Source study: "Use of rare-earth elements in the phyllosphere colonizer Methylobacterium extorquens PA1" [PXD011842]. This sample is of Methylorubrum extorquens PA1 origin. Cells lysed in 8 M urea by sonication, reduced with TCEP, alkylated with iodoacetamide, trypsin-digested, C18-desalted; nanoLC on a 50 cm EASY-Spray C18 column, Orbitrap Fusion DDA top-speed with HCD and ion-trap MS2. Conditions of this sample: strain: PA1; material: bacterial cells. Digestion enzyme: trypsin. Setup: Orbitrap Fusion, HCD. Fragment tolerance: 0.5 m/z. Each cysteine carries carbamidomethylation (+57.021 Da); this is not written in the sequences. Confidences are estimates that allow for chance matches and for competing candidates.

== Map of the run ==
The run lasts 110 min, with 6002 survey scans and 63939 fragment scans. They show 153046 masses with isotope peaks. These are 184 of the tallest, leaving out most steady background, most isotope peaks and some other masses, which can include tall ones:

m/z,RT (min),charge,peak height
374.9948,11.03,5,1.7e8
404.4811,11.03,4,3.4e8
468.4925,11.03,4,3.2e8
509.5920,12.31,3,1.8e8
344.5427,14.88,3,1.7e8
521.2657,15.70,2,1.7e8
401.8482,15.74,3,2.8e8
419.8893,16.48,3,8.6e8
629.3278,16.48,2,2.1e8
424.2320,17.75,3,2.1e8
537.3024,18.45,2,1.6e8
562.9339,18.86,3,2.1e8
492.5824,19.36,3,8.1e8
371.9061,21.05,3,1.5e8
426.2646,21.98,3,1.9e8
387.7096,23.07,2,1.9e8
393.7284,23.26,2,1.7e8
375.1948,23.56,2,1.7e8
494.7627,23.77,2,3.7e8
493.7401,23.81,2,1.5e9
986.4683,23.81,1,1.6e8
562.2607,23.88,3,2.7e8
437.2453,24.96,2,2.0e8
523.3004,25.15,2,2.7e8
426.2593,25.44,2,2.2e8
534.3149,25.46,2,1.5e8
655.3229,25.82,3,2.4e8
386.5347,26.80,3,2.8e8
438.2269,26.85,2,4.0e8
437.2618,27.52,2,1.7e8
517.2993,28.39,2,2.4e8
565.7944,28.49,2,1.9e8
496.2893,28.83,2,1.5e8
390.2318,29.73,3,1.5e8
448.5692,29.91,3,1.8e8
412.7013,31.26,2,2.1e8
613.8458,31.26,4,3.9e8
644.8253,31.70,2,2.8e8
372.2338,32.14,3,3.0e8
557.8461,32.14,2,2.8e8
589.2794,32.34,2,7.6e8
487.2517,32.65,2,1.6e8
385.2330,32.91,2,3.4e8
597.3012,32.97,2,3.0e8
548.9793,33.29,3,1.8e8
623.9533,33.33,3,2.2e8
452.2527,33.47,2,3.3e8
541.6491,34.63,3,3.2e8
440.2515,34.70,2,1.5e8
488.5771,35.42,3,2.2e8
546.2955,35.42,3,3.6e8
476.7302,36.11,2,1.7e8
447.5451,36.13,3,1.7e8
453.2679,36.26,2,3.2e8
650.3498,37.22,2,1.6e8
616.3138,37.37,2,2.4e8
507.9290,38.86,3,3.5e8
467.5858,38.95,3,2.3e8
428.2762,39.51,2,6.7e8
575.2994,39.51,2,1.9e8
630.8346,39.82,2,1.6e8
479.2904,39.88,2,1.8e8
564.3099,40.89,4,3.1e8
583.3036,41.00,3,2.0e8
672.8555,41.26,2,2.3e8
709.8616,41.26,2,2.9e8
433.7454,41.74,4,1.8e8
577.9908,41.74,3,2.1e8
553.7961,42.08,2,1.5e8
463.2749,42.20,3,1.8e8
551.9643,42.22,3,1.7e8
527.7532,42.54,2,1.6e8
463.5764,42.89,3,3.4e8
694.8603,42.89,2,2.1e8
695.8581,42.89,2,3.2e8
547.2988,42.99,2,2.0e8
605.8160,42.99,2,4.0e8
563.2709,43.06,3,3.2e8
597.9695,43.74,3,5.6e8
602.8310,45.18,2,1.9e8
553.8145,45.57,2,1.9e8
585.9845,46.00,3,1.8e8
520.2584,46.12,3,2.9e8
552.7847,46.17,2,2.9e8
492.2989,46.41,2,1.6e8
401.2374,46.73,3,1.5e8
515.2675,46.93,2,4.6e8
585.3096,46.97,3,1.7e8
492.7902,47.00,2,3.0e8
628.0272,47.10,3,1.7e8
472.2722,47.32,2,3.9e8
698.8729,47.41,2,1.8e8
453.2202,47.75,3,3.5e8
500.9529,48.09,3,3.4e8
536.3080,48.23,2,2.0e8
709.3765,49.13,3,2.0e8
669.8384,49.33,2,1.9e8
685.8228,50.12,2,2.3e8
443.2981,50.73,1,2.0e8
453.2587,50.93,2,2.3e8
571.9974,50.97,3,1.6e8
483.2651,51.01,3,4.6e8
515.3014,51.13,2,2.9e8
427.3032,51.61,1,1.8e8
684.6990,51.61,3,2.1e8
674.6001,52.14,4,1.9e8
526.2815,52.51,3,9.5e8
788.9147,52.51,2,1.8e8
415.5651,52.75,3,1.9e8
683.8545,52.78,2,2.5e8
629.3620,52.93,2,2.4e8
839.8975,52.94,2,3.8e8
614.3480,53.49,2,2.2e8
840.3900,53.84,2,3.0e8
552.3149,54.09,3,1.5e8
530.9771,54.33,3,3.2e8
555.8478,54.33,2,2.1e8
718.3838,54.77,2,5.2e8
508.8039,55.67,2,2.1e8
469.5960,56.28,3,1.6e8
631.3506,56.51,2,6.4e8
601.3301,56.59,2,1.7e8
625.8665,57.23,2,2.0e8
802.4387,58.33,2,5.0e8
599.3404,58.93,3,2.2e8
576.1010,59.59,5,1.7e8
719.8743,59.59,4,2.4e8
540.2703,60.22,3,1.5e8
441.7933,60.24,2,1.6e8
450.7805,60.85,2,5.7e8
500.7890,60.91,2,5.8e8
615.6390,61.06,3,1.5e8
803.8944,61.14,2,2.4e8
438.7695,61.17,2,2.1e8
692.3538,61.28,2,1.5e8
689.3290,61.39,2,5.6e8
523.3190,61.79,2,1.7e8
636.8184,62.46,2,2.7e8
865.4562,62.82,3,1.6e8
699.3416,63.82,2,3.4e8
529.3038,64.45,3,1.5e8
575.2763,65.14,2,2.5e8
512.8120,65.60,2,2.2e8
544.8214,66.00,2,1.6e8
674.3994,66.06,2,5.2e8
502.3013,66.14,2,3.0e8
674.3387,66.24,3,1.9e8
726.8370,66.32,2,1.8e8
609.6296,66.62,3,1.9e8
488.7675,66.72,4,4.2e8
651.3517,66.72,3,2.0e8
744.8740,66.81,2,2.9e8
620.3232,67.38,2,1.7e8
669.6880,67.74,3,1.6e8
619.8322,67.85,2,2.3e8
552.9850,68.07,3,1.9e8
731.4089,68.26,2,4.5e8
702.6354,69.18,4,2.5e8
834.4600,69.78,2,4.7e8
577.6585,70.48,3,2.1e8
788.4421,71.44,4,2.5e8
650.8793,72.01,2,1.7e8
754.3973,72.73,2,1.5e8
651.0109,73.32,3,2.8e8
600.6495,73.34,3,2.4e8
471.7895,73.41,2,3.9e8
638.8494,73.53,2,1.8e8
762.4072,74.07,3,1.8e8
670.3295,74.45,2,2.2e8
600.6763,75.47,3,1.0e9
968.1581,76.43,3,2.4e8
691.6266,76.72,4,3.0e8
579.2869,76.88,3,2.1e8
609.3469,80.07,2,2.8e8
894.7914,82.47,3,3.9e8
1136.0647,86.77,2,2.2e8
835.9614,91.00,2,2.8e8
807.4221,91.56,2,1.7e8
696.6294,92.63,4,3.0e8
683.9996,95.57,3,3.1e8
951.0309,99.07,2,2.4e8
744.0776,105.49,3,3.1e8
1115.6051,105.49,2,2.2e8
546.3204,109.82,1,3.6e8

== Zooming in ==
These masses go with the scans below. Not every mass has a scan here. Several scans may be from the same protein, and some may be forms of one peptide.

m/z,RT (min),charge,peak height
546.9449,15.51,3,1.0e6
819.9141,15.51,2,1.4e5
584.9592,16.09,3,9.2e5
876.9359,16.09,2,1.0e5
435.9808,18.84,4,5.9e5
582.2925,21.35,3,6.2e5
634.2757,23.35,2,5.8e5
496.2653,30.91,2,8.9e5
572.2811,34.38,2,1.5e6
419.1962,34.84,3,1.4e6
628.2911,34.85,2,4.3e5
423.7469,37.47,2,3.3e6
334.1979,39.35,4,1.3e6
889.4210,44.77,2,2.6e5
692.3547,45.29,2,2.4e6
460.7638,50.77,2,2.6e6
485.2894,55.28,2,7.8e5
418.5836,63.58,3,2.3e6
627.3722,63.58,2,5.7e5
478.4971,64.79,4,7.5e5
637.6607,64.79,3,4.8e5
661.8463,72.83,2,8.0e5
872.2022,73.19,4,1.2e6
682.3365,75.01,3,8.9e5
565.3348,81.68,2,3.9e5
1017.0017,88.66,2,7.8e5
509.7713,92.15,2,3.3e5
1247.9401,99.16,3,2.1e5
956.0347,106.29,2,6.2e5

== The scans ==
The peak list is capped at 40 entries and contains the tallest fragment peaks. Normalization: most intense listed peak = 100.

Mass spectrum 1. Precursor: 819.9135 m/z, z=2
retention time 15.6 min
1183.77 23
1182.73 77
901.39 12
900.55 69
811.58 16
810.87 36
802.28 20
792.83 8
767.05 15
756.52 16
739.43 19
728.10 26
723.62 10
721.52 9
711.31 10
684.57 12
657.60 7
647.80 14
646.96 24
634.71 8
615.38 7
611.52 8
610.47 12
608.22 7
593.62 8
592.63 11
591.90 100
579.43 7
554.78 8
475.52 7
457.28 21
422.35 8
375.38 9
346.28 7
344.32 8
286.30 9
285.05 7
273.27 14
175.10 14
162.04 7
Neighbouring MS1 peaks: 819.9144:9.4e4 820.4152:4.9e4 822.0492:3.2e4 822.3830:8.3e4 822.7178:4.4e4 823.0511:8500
Peptide: ALSGQPGGAPGGKGEAER
Probability correct: 90%
Protein: Cell division protein ZapA (KEC54_13280, A0A1P8QUE3, Methylorubrum extorquens)
Fragment assignments: 175.10 is y1, 286.30 is y2-H2O, 375.38 is y3, 457.28 is b5, 591.90 is y13++, 646.96 is y14-H2O++, 684.57 is y15++, 721.52 is b9-H2O, 728.10 is y16++, 739.43 is b9, 810.87 is precursor-H2O++, 900.55 is y9, 901.39 is y9 isotope, 1182.73 is y13, 1183.77 is y13 isotope

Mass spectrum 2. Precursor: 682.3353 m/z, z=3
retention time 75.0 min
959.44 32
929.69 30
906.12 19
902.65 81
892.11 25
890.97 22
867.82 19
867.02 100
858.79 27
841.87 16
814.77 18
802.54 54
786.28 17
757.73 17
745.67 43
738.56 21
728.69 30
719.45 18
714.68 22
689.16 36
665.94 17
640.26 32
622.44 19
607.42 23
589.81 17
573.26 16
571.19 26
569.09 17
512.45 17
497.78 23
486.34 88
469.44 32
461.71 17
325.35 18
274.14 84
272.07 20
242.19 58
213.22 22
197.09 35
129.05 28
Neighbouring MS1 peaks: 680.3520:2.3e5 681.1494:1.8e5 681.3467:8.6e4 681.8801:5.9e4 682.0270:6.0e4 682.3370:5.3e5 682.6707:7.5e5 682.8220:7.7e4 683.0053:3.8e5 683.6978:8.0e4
Peptide: AGLAENLFRLDEDDPDVR
Probability correct: 90%
Protein: Transcriptional regulator, TetR family (TK0001_1356, A0A2N9AKU3, Methylorubrum extorquens)
Fragment assignments: 129.05 is b2, 242.19 is b3, 274.14 is y2, 486.34 is y4, 689.16 is y11++, 745.67 is y12++, 802.54 is y13++, 867.02 is y14++, 902.65 is y15++, 959.44 is y16++

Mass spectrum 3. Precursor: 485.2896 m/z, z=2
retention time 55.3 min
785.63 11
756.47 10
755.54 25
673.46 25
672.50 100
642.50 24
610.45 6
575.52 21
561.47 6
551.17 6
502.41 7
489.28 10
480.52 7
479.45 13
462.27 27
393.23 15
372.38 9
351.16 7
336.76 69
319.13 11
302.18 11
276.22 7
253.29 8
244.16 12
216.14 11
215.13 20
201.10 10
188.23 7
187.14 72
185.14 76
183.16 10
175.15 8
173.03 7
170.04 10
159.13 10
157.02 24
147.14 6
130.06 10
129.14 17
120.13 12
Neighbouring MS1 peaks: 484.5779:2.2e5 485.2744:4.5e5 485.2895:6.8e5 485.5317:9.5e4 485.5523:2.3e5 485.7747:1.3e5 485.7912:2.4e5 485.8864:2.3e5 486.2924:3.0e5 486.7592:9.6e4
Peptide: IALPLGETR
Probability correct: 99%
Protein: 2,4-dihydroxyhept-2-ene-1,7-dioic acid aldolase (BK022_23000, A0A1S1P4P7, Methylorubrum extorquens)
Fragment assignments: 175.15 is y1, 185.14 is b2, 276.22 is y2, 336.76 is y6++, 462.27 is y4, 575.52 is y5, 672.50 is y6, 673.46 is y6 isotope, 785.63 is y7

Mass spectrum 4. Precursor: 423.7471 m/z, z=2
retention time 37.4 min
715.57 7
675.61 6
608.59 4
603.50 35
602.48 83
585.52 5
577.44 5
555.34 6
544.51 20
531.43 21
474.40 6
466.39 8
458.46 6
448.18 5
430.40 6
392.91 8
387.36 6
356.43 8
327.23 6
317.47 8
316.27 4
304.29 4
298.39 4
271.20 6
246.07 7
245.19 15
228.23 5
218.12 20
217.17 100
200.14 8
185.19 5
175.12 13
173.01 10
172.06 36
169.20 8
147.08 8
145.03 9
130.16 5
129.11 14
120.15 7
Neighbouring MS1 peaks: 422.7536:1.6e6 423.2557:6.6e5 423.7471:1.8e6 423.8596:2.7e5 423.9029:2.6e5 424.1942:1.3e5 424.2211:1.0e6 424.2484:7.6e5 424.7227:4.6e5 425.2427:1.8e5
Peptide: MIAGSVIR
Probability correct: 98%
Protein: Uncharacterized protein (BK022_19720, A0A1S1P235, Methylorubrum extorquens)
Fragment assignments: 175.12 is y1, 217.17 is a2, 245.19 is b2, 271.20 is y2-NH3, 316.27 is b3, 387.36 is y3, 474.40 is y4, 531.43 is y5, 602.48 is y6, 603.50 is y6 isotope, 715.57 is y7

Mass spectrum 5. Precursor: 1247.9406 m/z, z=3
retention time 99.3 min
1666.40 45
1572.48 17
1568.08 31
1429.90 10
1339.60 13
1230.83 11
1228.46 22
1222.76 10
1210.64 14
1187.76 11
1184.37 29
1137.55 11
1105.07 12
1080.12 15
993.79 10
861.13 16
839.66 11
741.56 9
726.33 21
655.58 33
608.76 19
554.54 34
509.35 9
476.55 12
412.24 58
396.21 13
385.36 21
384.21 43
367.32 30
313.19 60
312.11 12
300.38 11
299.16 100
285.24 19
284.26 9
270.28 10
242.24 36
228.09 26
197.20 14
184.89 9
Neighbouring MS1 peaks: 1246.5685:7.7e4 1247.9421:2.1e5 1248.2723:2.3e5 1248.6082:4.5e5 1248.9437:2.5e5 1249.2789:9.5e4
Peptide: unassigned

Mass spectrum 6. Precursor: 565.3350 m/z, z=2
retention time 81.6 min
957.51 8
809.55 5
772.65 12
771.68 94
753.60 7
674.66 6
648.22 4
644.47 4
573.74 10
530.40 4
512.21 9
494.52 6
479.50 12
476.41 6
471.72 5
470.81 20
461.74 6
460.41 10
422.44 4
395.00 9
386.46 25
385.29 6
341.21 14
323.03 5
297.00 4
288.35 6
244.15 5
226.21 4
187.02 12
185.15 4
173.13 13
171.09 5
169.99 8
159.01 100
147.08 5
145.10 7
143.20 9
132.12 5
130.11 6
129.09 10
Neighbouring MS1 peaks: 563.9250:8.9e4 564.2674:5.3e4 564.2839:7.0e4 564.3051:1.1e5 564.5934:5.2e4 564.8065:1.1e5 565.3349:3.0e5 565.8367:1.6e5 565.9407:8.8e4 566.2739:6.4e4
Peptide: ATWPTLSLLK
Probability correct: 99%
Protein: Uncharacterized protein (BK022_19720, A0A1S1P235, Methylorubrum extorquens)
Fragment assignments: 129.09 is y1-H2O, 145.10 is a2, 147.08 is y1, 159.01 is W immonium, 173.13 is b2, 341.21 is b3-H2O, 386.46 is y7++, 460.41 is y4, 479.50 is y8++, 573.74 is y5, 674.66 is y6, 753.60 is y7-H2O, 771.68 is y7, 772.65 is y7 isotope, 957.51 is y8

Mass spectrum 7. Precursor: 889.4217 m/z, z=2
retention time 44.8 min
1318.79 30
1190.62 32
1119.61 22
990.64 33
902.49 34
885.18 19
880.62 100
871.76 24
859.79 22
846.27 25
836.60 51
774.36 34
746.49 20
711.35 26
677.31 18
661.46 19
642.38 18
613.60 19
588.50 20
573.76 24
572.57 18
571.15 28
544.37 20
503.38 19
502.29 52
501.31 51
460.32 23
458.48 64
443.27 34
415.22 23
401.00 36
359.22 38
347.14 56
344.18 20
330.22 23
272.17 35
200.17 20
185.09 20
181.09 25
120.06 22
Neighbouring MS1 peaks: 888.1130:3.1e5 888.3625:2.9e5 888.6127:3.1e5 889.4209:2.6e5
Peptide: QAFLQAESETEGGASPR
Probability correct: 99%
Protein: SAM-dependent methyltransferase (BK022_20255, A0A1S1P211, Methylorubrum extorquens)
Fragment assignments: 120.06 is F immonium, 200.17 is b2, 272.17 is y2, 330.22 is b3-NH3, 347.14 is b3, 359.22 is y3, 443.27 is b4-NH3, 460.32 is b4, 544.37 is y6, 571.15 is b5-NH3, 588.50 is b5, 642.38 is b6-NH3, 774.36 is y8, 880.62 is precursor-H2O++, 990.64 is y10, 1119.61 is y11, 1190.62 is y12, 1318.79 is y13

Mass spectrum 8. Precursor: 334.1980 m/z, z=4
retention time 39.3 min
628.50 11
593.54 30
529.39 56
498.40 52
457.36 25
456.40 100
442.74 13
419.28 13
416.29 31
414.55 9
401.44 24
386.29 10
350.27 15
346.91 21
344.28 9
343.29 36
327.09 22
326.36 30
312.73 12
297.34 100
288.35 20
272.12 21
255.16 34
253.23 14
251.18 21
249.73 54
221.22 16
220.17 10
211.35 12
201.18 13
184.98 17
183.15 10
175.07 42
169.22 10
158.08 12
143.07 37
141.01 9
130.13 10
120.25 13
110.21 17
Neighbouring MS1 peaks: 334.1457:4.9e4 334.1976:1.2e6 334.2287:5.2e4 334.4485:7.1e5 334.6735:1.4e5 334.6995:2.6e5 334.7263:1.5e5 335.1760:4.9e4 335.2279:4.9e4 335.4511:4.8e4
Peptide: IRGSDLVHLAPR
Probability correct: 99%
Protein: Uncharacterized protein (BK022_19720, A0A1S1P235, Methylorubrum extorquens)
Fragment assignments: 110.21 is H immonium, 175.07 is y1, 253.23 is b2-NH3, 272.12 is y2, 297.34 is y5++, 327.09 is b3, 343.29 is y3, 346.91 is y6++, 456.40 is y4, 457.36 is y4 isotope, 529.39 is b5, 593.54 is y5

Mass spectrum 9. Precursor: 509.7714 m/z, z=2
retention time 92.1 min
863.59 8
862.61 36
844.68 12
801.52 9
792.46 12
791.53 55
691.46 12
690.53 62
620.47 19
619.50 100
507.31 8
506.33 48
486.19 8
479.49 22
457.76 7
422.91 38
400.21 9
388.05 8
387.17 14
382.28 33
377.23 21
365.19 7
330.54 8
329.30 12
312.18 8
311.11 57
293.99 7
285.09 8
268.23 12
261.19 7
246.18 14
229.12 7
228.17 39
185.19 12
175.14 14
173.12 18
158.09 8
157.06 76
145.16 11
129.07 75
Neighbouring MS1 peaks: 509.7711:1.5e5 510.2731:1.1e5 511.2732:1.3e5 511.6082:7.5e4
Peptide: [Carbamyl]-LATALEMAR
Probability correct: 90%
Protein: Response regulator (BK022_19135, A0A1S1P2M2, Methylorubrum extorquens)
Fragment assignments: 129.07 is a1, 157.06 is b1, 175.14 is y1, 228.17 is b2, 246.18 is y2, 329.30 is b3, 377.23 is y3, 382.28 is b4-H2O, 400.21 is b4, 506.33 is y4, 507.31 is y4 isotope, 619.50 is y5, 620.47 is y5 isotope, 690.53 is y6, 691.46 is y6 isotope, 791.53 is y7, 792.46 is y7 isotope, 844.68 is b8 or y8-H2O, 862.61 is y8, 863.59 is y8 isotope

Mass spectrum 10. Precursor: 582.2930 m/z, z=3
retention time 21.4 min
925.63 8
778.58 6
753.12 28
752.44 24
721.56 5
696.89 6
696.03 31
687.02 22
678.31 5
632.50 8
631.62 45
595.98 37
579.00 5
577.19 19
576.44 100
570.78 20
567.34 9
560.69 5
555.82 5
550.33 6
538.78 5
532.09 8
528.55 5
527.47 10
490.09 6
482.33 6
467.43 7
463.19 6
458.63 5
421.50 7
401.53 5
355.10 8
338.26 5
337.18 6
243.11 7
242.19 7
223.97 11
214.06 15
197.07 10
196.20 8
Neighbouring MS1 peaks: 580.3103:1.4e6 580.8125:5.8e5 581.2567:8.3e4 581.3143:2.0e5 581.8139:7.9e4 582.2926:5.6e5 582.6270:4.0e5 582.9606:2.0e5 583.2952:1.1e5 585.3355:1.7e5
Peptide: no peptide assigned

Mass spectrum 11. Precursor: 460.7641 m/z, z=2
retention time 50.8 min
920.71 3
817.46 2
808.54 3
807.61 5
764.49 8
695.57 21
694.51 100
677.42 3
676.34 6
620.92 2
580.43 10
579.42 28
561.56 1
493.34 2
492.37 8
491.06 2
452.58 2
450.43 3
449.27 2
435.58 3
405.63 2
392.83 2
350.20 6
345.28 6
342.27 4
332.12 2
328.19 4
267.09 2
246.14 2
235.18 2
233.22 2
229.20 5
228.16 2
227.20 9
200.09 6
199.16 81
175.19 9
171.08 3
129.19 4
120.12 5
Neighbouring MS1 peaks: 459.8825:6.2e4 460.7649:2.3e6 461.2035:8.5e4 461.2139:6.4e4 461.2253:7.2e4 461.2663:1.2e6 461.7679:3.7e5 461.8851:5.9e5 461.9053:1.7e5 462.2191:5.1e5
Peptide: LIDSFVAR
Probability correct: 99%
Protein: Uncharacterized protein (BK022_19720, A0A1S1P235, Methylorubrum extorquens)
Fragment assignments: 120.12 is F immonium, 175.19 is y1, 199.16 is a2, 227.20 is b2, 229.20 is y2-NH3, 246.14 is y2, 328.19 is y3-NH3, 342.27 is b3, 345.28 is y3, 492.37 is y4, 493.34 is y4 isotope, 579.42 is y5, 580.43 is y5 isotope, 676.34 is y6-H2O, 694.51 is y6, 695.57 is y6 isotope, 807.61 is y7, 808.54 is y7 isotope

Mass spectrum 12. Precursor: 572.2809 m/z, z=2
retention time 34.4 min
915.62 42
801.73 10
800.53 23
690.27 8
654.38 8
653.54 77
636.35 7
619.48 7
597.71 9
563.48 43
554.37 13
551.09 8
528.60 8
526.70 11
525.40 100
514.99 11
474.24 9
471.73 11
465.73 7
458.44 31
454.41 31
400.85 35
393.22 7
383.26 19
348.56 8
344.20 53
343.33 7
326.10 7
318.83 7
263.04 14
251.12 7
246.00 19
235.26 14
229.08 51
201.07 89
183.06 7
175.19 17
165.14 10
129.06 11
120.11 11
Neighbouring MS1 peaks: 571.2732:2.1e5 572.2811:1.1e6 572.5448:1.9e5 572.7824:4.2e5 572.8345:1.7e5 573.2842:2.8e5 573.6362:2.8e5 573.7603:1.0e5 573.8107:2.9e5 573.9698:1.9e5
Peptide: DLDFQAAHAR
Probability correct: 99%
Protein: Uncharacterized protein (BK022_19720, A0A1S1P235, Methylorubrum extorquens)
Fragment assignments: 120.11 is F immonium, 175.19 is y1, 201.07 is a2, 229.08 is b2, 246.00 is y2, 326.10 is b3-H2O, 344.20 is b3, 383.26 is y3, 400.85 is y7++, 454.41 is y4, 458.44 is y8++, 514.99 is y9++, 525.40 is y5, 563.48 is precursor-H2O++, 619.48 is b5, 636.35 is y6-NH3, 653.54 is y6, 654.38 is y6 isotope, 690.27 is b6, 800.53 is y7, 915.62 is y8

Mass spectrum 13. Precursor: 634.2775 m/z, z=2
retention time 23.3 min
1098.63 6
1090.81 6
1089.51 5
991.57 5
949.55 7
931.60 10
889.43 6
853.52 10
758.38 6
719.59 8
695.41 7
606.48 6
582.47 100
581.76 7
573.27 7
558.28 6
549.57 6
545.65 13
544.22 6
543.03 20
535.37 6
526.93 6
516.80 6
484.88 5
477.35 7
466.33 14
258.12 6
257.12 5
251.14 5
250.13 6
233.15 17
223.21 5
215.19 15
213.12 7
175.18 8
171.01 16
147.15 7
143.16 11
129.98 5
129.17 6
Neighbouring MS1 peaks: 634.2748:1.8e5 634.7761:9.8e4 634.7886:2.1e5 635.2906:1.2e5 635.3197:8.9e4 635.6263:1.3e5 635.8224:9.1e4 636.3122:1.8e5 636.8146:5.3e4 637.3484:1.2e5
Peptide: VAEDGTCSICR
Probability correct: 98%
Protein: Uncharacterized protein (KEC54_04090, A0AAX3WJ14, Methylorubrum extorquens)
Fragment assignments: 143.16 is a2, 171.01 is b2, 175.18 is y1, 484.88 is y8++, 535.37 is y4, 573.27 is b6, 695.41 is y5, 853.52 is y7

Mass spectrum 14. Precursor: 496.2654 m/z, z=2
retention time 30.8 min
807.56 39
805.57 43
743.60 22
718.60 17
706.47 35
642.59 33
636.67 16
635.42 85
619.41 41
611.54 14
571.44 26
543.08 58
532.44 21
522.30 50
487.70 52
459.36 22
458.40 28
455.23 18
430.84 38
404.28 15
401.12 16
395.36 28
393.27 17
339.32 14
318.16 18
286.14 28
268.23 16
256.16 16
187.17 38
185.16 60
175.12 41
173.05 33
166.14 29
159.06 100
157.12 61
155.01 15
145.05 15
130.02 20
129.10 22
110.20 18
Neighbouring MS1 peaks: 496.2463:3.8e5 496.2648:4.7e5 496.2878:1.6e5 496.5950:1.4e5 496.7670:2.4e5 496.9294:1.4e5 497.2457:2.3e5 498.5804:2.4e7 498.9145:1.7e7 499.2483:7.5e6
Peptide: LATALEM[Oxidation]AR
Probability correct: 99%
Protein: Response regulator (BK022_19135, A0A1S1P2M2, Methylorubrum extorquens)
Fragment assignments: 157.12 is a2 or y1-H2O, 175.12 is y1, 185.16 is b2, 268.23 is b3-H2O, 286.14 is b3, 318.16 is y5++, 339.32 is b4-H2O, 393.27 is y3, 404.28 is y7++, 487.70 is precursor-H2O++, 522.30 is y4, 571.44 is a6, 635.42 is y5, 706.47 is y6, 807.56 is y7

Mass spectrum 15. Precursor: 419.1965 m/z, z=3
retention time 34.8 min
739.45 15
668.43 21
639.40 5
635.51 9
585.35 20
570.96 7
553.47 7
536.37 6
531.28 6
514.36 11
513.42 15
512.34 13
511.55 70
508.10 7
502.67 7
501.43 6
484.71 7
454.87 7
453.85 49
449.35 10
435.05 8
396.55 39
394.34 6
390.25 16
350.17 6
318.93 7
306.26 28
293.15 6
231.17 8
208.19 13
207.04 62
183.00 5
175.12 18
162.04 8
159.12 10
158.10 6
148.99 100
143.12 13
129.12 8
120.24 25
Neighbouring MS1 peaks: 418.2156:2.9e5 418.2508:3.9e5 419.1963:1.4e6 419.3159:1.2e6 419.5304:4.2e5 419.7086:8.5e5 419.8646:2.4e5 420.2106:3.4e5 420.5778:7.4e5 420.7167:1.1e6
Peptide: SFDDRVTEMR
Probability correct: 99%
Protein: Cell division protein ZapA (KEC54_13280, A0A1P8QUE3, Methylorubrum extorquens)
Fragment assignments: 120.24 is F immonium, 158.10 is y1-NH3, 175.12 is y1, 207.04 is a2, 306.26 is y2, 350.17 is b3, 390.25 is y9+++, 396.55 is y6++, 435.05 is y3, 453.85 is y7++, 511.55 is y8++, 536.37 is y4, 635.51 is y5

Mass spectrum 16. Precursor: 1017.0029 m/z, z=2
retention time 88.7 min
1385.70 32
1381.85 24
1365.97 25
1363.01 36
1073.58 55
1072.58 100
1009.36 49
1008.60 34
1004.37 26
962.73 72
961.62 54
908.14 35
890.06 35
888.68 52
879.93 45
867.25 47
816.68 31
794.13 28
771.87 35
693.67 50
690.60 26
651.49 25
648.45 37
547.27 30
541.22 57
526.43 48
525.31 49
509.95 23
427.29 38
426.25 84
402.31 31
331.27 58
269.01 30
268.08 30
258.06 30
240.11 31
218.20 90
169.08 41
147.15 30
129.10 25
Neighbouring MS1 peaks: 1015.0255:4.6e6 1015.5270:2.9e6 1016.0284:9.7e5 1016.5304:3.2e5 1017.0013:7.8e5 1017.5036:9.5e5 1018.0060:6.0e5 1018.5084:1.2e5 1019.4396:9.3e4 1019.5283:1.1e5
Peptide: unknown

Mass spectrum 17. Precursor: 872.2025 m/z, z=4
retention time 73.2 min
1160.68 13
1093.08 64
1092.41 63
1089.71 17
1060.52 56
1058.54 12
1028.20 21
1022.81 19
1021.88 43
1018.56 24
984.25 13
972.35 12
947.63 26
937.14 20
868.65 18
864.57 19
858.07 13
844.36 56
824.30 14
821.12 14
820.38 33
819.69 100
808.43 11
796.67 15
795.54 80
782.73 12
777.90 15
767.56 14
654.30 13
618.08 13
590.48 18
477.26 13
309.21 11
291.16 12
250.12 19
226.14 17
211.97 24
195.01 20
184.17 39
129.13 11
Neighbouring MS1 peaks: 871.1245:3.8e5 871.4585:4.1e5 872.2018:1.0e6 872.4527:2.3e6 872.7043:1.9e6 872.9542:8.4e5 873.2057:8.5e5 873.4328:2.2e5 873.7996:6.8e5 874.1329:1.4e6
Peptide: NPPPPAPPAPAPKPDPATIEKIEAAAGANDLAACR
Probability correct: 90%
Protein: Uncharacterized protein (KEC54_01875, A0AAX3WFX1, Methylorubrum extorquens)
Fragment assignments: 184.17 is a2, 291.16 is b3-H2O, 309.21 is b3, 477.26 is y4, 590.48 is y5, 819.69 is y7, 947.63 is y9, 1018.56 is y10, 1021.88 is y20++, 1089.71 is y11, 1092.41 is y33+++, 1160.68 is y12

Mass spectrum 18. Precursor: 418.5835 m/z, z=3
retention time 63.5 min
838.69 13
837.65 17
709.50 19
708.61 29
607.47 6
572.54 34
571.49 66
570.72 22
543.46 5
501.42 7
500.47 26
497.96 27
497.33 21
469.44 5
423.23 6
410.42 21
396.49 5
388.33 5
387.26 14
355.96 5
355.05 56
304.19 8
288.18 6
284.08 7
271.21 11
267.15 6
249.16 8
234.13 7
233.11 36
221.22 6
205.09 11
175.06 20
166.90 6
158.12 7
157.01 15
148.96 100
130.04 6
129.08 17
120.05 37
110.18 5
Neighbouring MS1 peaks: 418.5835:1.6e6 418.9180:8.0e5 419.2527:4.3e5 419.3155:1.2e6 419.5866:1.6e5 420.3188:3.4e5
Peptide: IFGVEHALVLR
Probability correct: 99%
Protein: Fdh4B (fdh4B, A9QH36, Methylorubrum extorquens)
Fragment assignments: 110.18 is H immonium, 120.05 is F immonium, 175.06 is y1, 233.11 is a2, 271.21 is y2-NH3, 288.18 is y2, 355.05 is y6++, 387.26 is y3, 388.33 is y3 isotope, 410.42 is y7-H2O++, 497.33 is y9++, 500.47 is y4, 501.42 is y4 isotope, 570.72 is y10++, 571.49 is y5, 708.61 is y6, 837.65 is y7

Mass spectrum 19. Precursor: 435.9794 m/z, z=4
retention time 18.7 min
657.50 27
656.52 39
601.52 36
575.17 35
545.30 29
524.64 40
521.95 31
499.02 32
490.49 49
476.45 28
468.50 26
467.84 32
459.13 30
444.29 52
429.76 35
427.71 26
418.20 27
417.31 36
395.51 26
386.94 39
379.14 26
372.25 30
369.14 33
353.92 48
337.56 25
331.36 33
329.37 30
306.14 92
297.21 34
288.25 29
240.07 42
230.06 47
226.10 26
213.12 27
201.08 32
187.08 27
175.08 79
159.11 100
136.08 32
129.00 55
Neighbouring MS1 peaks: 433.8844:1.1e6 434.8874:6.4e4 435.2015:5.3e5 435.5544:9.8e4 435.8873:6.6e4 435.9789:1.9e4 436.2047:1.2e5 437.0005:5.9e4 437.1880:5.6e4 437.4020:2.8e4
Peptide: GPAAPQATLSGESDKRR
Probability correct: 99%
Protein: Transcriptional regulator, TetR family (TK0001_1356, A0A2N9AKU3, Methylorubrum extorquens)
Fragment assignments: 175.08 is y1, 226.10 is b3, 297.21 is b4, 331.36 is y2, 459.13 is y3, 467.84 is y8++, 476.45 is b11++, 524.64 is y9++

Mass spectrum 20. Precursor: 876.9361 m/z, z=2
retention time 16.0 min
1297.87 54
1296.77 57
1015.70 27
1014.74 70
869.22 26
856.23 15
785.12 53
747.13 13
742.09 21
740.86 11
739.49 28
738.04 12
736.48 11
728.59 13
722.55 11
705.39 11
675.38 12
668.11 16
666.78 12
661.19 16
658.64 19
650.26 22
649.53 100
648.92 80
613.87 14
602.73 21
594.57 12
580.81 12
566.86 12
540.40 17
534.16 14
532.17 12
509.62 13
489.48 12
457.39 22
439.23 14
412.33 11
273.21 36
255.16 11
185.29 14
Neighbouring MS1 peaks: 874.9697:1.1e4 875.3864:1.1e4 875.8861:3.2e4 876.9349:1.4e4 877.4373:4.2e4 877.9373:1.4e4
Against scan 1, this peptide measures about 114.05 Da heavier. Shared peaks include scan 1's b5 and b9. Moved by the same mass, divided by the ion's charge: that scan's y3 to 489.48 (y5 here), y9 to 1014.74 (y11 here), y13 to 1296.77 (y15 here), y13++ to 648.92 (y15++ here), y16++ to 785.12 (y18++ here).
Peptide: ALSGQPGGAPGGKGEAERGG
Probability correct: 90%
Protein: Cell division protein ZapA (KEC54_13280, A0A1P8QUE3, Methylorubrum extorquens)
Fragment assignments: 185.29 is b2, 439.23 is b5-H2O, 457.39 is b5, 489.48 is y5, 648.92 is y15++, 675.38 is y7, 722.55 is b9-NH3, 739.49 is b9, 785.12 is y18++, 1014.74 is y11, 1015.70 is y11 isotope, 1296.77 is y15, 1297.87 is y15 isotope

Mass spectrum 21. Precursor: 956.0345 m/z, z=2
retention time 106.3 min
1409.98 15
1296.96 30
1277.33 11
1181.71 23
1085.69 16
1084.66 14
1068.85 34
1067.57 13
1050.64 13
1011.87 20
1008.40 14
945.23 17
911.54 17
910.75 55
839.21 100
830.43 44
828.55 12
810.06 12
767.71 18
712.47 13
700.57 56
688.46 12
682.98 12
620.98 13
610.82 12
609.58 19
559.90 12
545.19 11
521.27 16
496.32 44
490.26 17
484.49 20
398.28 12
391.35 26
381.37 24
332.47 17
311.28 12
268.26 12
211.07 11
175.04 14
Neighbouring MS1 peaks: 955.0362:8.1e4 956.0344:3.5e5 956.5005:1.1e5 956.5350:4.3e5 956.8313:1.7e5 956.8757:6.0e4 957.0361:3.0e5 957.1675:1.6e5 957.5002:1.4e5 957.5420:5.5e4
Peptide: SFPLGLDLGTPLPLVSER
Probability correct: 99%
Protein: SAM-dependent methyltransferase (BK022_20255, A0A1S1P211, Methylorubrum extorquens)
Fragment assignments: 175.04 is y1, 332.47 is b3, 391.35 is y3, 484.49 is b5-H2O, 490.26 is y4, 700.57 is y6, 712.47 is b7-H2O, 830.43 is y16-H2O++, 839.21 is y16++, 910.75 is y8, 1011.87 is y9, 1068.85 is y10, 1181.71 is y11, 1296.96 is y12, 1409.98 is y13

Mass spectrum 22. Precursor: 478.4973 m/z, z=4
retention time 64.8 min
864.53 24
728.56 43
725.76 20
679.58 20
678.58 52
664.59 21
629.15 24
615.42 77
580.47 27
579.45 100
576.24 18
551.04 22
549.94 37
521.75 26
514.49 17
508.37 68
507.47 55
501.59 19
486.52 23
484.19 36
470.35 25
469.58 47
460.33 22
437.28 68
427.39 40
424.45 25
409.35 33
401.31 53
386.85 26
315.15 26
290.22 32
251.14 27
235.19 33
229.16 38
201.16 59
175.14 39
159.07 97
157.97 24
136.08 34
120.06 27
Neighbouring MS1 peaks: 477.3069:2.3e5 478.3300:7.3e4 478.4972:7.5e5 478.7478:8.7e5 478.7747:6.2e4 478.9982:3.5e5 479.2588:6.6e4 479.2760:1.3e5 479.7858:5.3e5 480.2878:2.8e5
Peptide: NAYIHLTPHWVAAFDR
Probability correct: 99%
Protein: Uncharacterized protein (BK022_19720, A0A1S1P235, Methylorubrum extorquens)
Fragment assignments: 120.06 is F immonium, 136.08 is Y immonium, 159.07 is W immonium, 175.14 is y1, 290.22 is y2, 437.28 is y3, 484.19 is y12+++, 501.59 is y8++, 508.37 is y4, 521.75 is y13+++, 549.94 is y9++, 576.24 is y14+++, 579.45 is y5, 580.47 is y5 isotope, 678.58 is y6, 679.58 is y6 isotope, 725.76 is y12++, 864.53 is y7

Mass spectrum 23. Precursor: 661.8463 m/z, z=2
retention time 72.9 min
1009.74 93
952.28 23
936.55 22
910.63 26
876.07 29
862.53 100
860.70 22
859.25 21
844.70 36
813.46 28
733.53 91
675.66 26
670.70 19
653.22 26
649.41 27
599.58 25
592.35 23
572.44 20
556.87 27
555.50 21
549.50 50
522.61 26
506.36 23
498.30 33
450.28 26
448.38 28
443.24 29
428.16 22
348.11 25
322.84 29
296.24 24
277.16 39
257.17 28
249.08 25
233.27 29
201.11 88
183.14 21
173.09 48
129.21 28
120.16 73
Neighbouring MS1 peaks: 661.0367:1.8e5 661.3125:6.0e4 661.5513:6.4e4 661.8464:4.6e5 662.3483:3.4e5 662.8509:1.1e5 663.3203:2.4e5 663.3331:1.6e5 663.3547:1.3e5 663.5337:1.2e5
Peptide: EALFEALTTEAK
Probability correct: 99%
Protein: Transcriptional regulator, TetR family (TK0001_1356, A0A2N9AKU3, Methylorubrum extorquens)
Fragment assignments: 120.16 is F immonium, 129.21 is y1-H2O, 173.09 is a2, 183.14 is b2-H2O, 201.11 is b2, 296.24 is b3-H2O, 443.24 is b4-H2O, 448.38 is y4, 549.50 is y5, 572.44 is b5-H2O, 653.22 is precursor-H2O++, 733.53 is y7, 862.53 is y8, 1009.74 is y9

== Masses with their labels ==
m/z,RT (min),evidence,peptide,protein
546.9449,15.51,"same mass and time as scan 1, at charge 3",ALSGQPGGAPGGKGEAER,Cell division protein ZapA (A0A1P8QUE3)
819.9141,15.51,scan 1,ALSGQPGGAPGGKGEAER,Cell division protein ZapA (A0A1P8QUE3)
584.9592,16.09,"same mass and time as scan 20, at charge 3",ALSGQPGGAPGGKGEAERGG,Cell division protein ZapA (A0A1P8QUE3)
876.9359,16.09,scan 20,ALSGQPGGAPGGKGEAERGG,Cell division protein ZapA (A0A1P8QUE3)
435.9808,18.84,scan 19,GPAAPQATLSGESDKRR,"Transcriptional regulator, TetR family (A0A2N9AKU3)"
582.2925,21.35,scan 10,unassigned,-
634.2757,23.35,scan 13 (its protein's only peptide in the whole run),VAEDGTCSICR,Uncharacterized protein (A0AAX3WJ14) (rests on one peptide)
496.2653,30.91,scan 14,LATALEM[Oxidation]AR,Response regulator (A0A1S1P2M2)
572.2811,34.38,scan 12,DLDFQAAHAR,Uncharacterized protein (A0A1S1P235)
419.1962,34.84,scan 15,SFDDRVTEMR,Cell division protein ZapA (A0A1P8QUE3)
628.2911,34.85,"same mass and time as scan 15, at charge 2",SFDDRVTEMR,Cell division protein ZapA (A0A1P8QUE3)
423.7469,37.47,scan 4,MIAGSVIR,Uncharacterized protein (A0A1S1P235)
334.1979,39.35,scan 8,IRGSDLVHLAPR,Uncharacterized protein (A0A1S1P235)
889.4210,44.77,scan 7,QAFLQAESETEGGASPR,SAM-dependent methyltransferase (A0A1S1P211)
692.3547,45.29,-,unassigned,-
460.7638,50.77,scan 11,LIDSFVAR,Uncharacterized protein (A0A1S1P235)
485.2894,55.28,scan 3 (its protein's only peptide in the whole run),IALPLGETR,"2,4-dihydroxyhept-2-ene-1,7-dioic acid aldolase (A0A1S1P4P7) (rests on one peptide)"
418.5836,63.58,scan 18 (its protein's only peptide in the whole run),IFGVEHALVLR,fdh4B (rests on one peptide)
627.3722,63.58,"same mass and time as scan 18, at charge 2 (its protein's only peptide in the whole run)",IFGVEHALVLR,fdh4B (rests on one peptide)
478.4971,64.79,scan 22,NAYIHLTPHWVAAFDR,Uncharacterized protein (A0A1S1P235)
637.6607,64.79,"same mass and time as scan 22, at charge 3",NAYIHLTPHWVAAFDR,Uncharacterized protein (A0A1S1P235)
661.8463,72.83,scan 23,EALFEALTTEAK,"Transcriptional regulator, TetR family (A0A2N9AKU3)"
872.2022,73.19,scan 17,NPPPPAPPAPAPKPDPATIEKIEAAAGANDLAACR,Uncharacterized protein (A0AAX3WFX1)
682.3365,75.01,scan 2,AGLAENLFRLDEDDPDVR,"Transcriptional regulator, TetR family (A0A2N9AKU3)"
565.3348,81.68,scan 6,ATWPTLSLLK,Uncharacterized protein (A0A1S1P235)
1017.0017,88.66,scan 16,unassigned,-
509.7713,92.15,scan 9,[Carbamyl]-LATALEMAR,Response regulator (A0A1S1P2M2)
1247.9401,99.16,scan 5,unassigned,-
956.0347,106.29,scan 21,SFPLGLDLGTPLPLVSER,SAM-dependent methyltransferase (A0A1S1P211)

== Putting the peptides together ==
- Scans 1, 15 and 20: 3 peptides of Cell division protein ZapA (KEC54_13280, A0A1P8QUE3, Methylorubrum extorquens). These scans cover residues 31-40 and 104-123 of its 123 residues.
- Scans 2, 19 and 23: 3 peptides of Transcriptional regulator, TetR family (TK0001_1356, A0A2N9AKU3, Methylorubrum extorquens). These scans cover residues 10-26 and 68-97 of its 220 residues.
- Scans 4, 6, 8, 11, 12 and 22: 6 peptides of Uncharacterized protein (BK022_19720, A0A1S1P235, Methylorubrum extorquens). These scans cover residues 1-8, 77-86, 99-106, 164-173, 220-231 and 259-274 of its 302 residues.
- Scans 7 and 21: 2 peptides of SAM-dependent methyltransferase (BK022_20255, A0A1S1P211, Methylorubrum extorquens). These scans cover residues 47-64 and 149-165 of its 297 residues.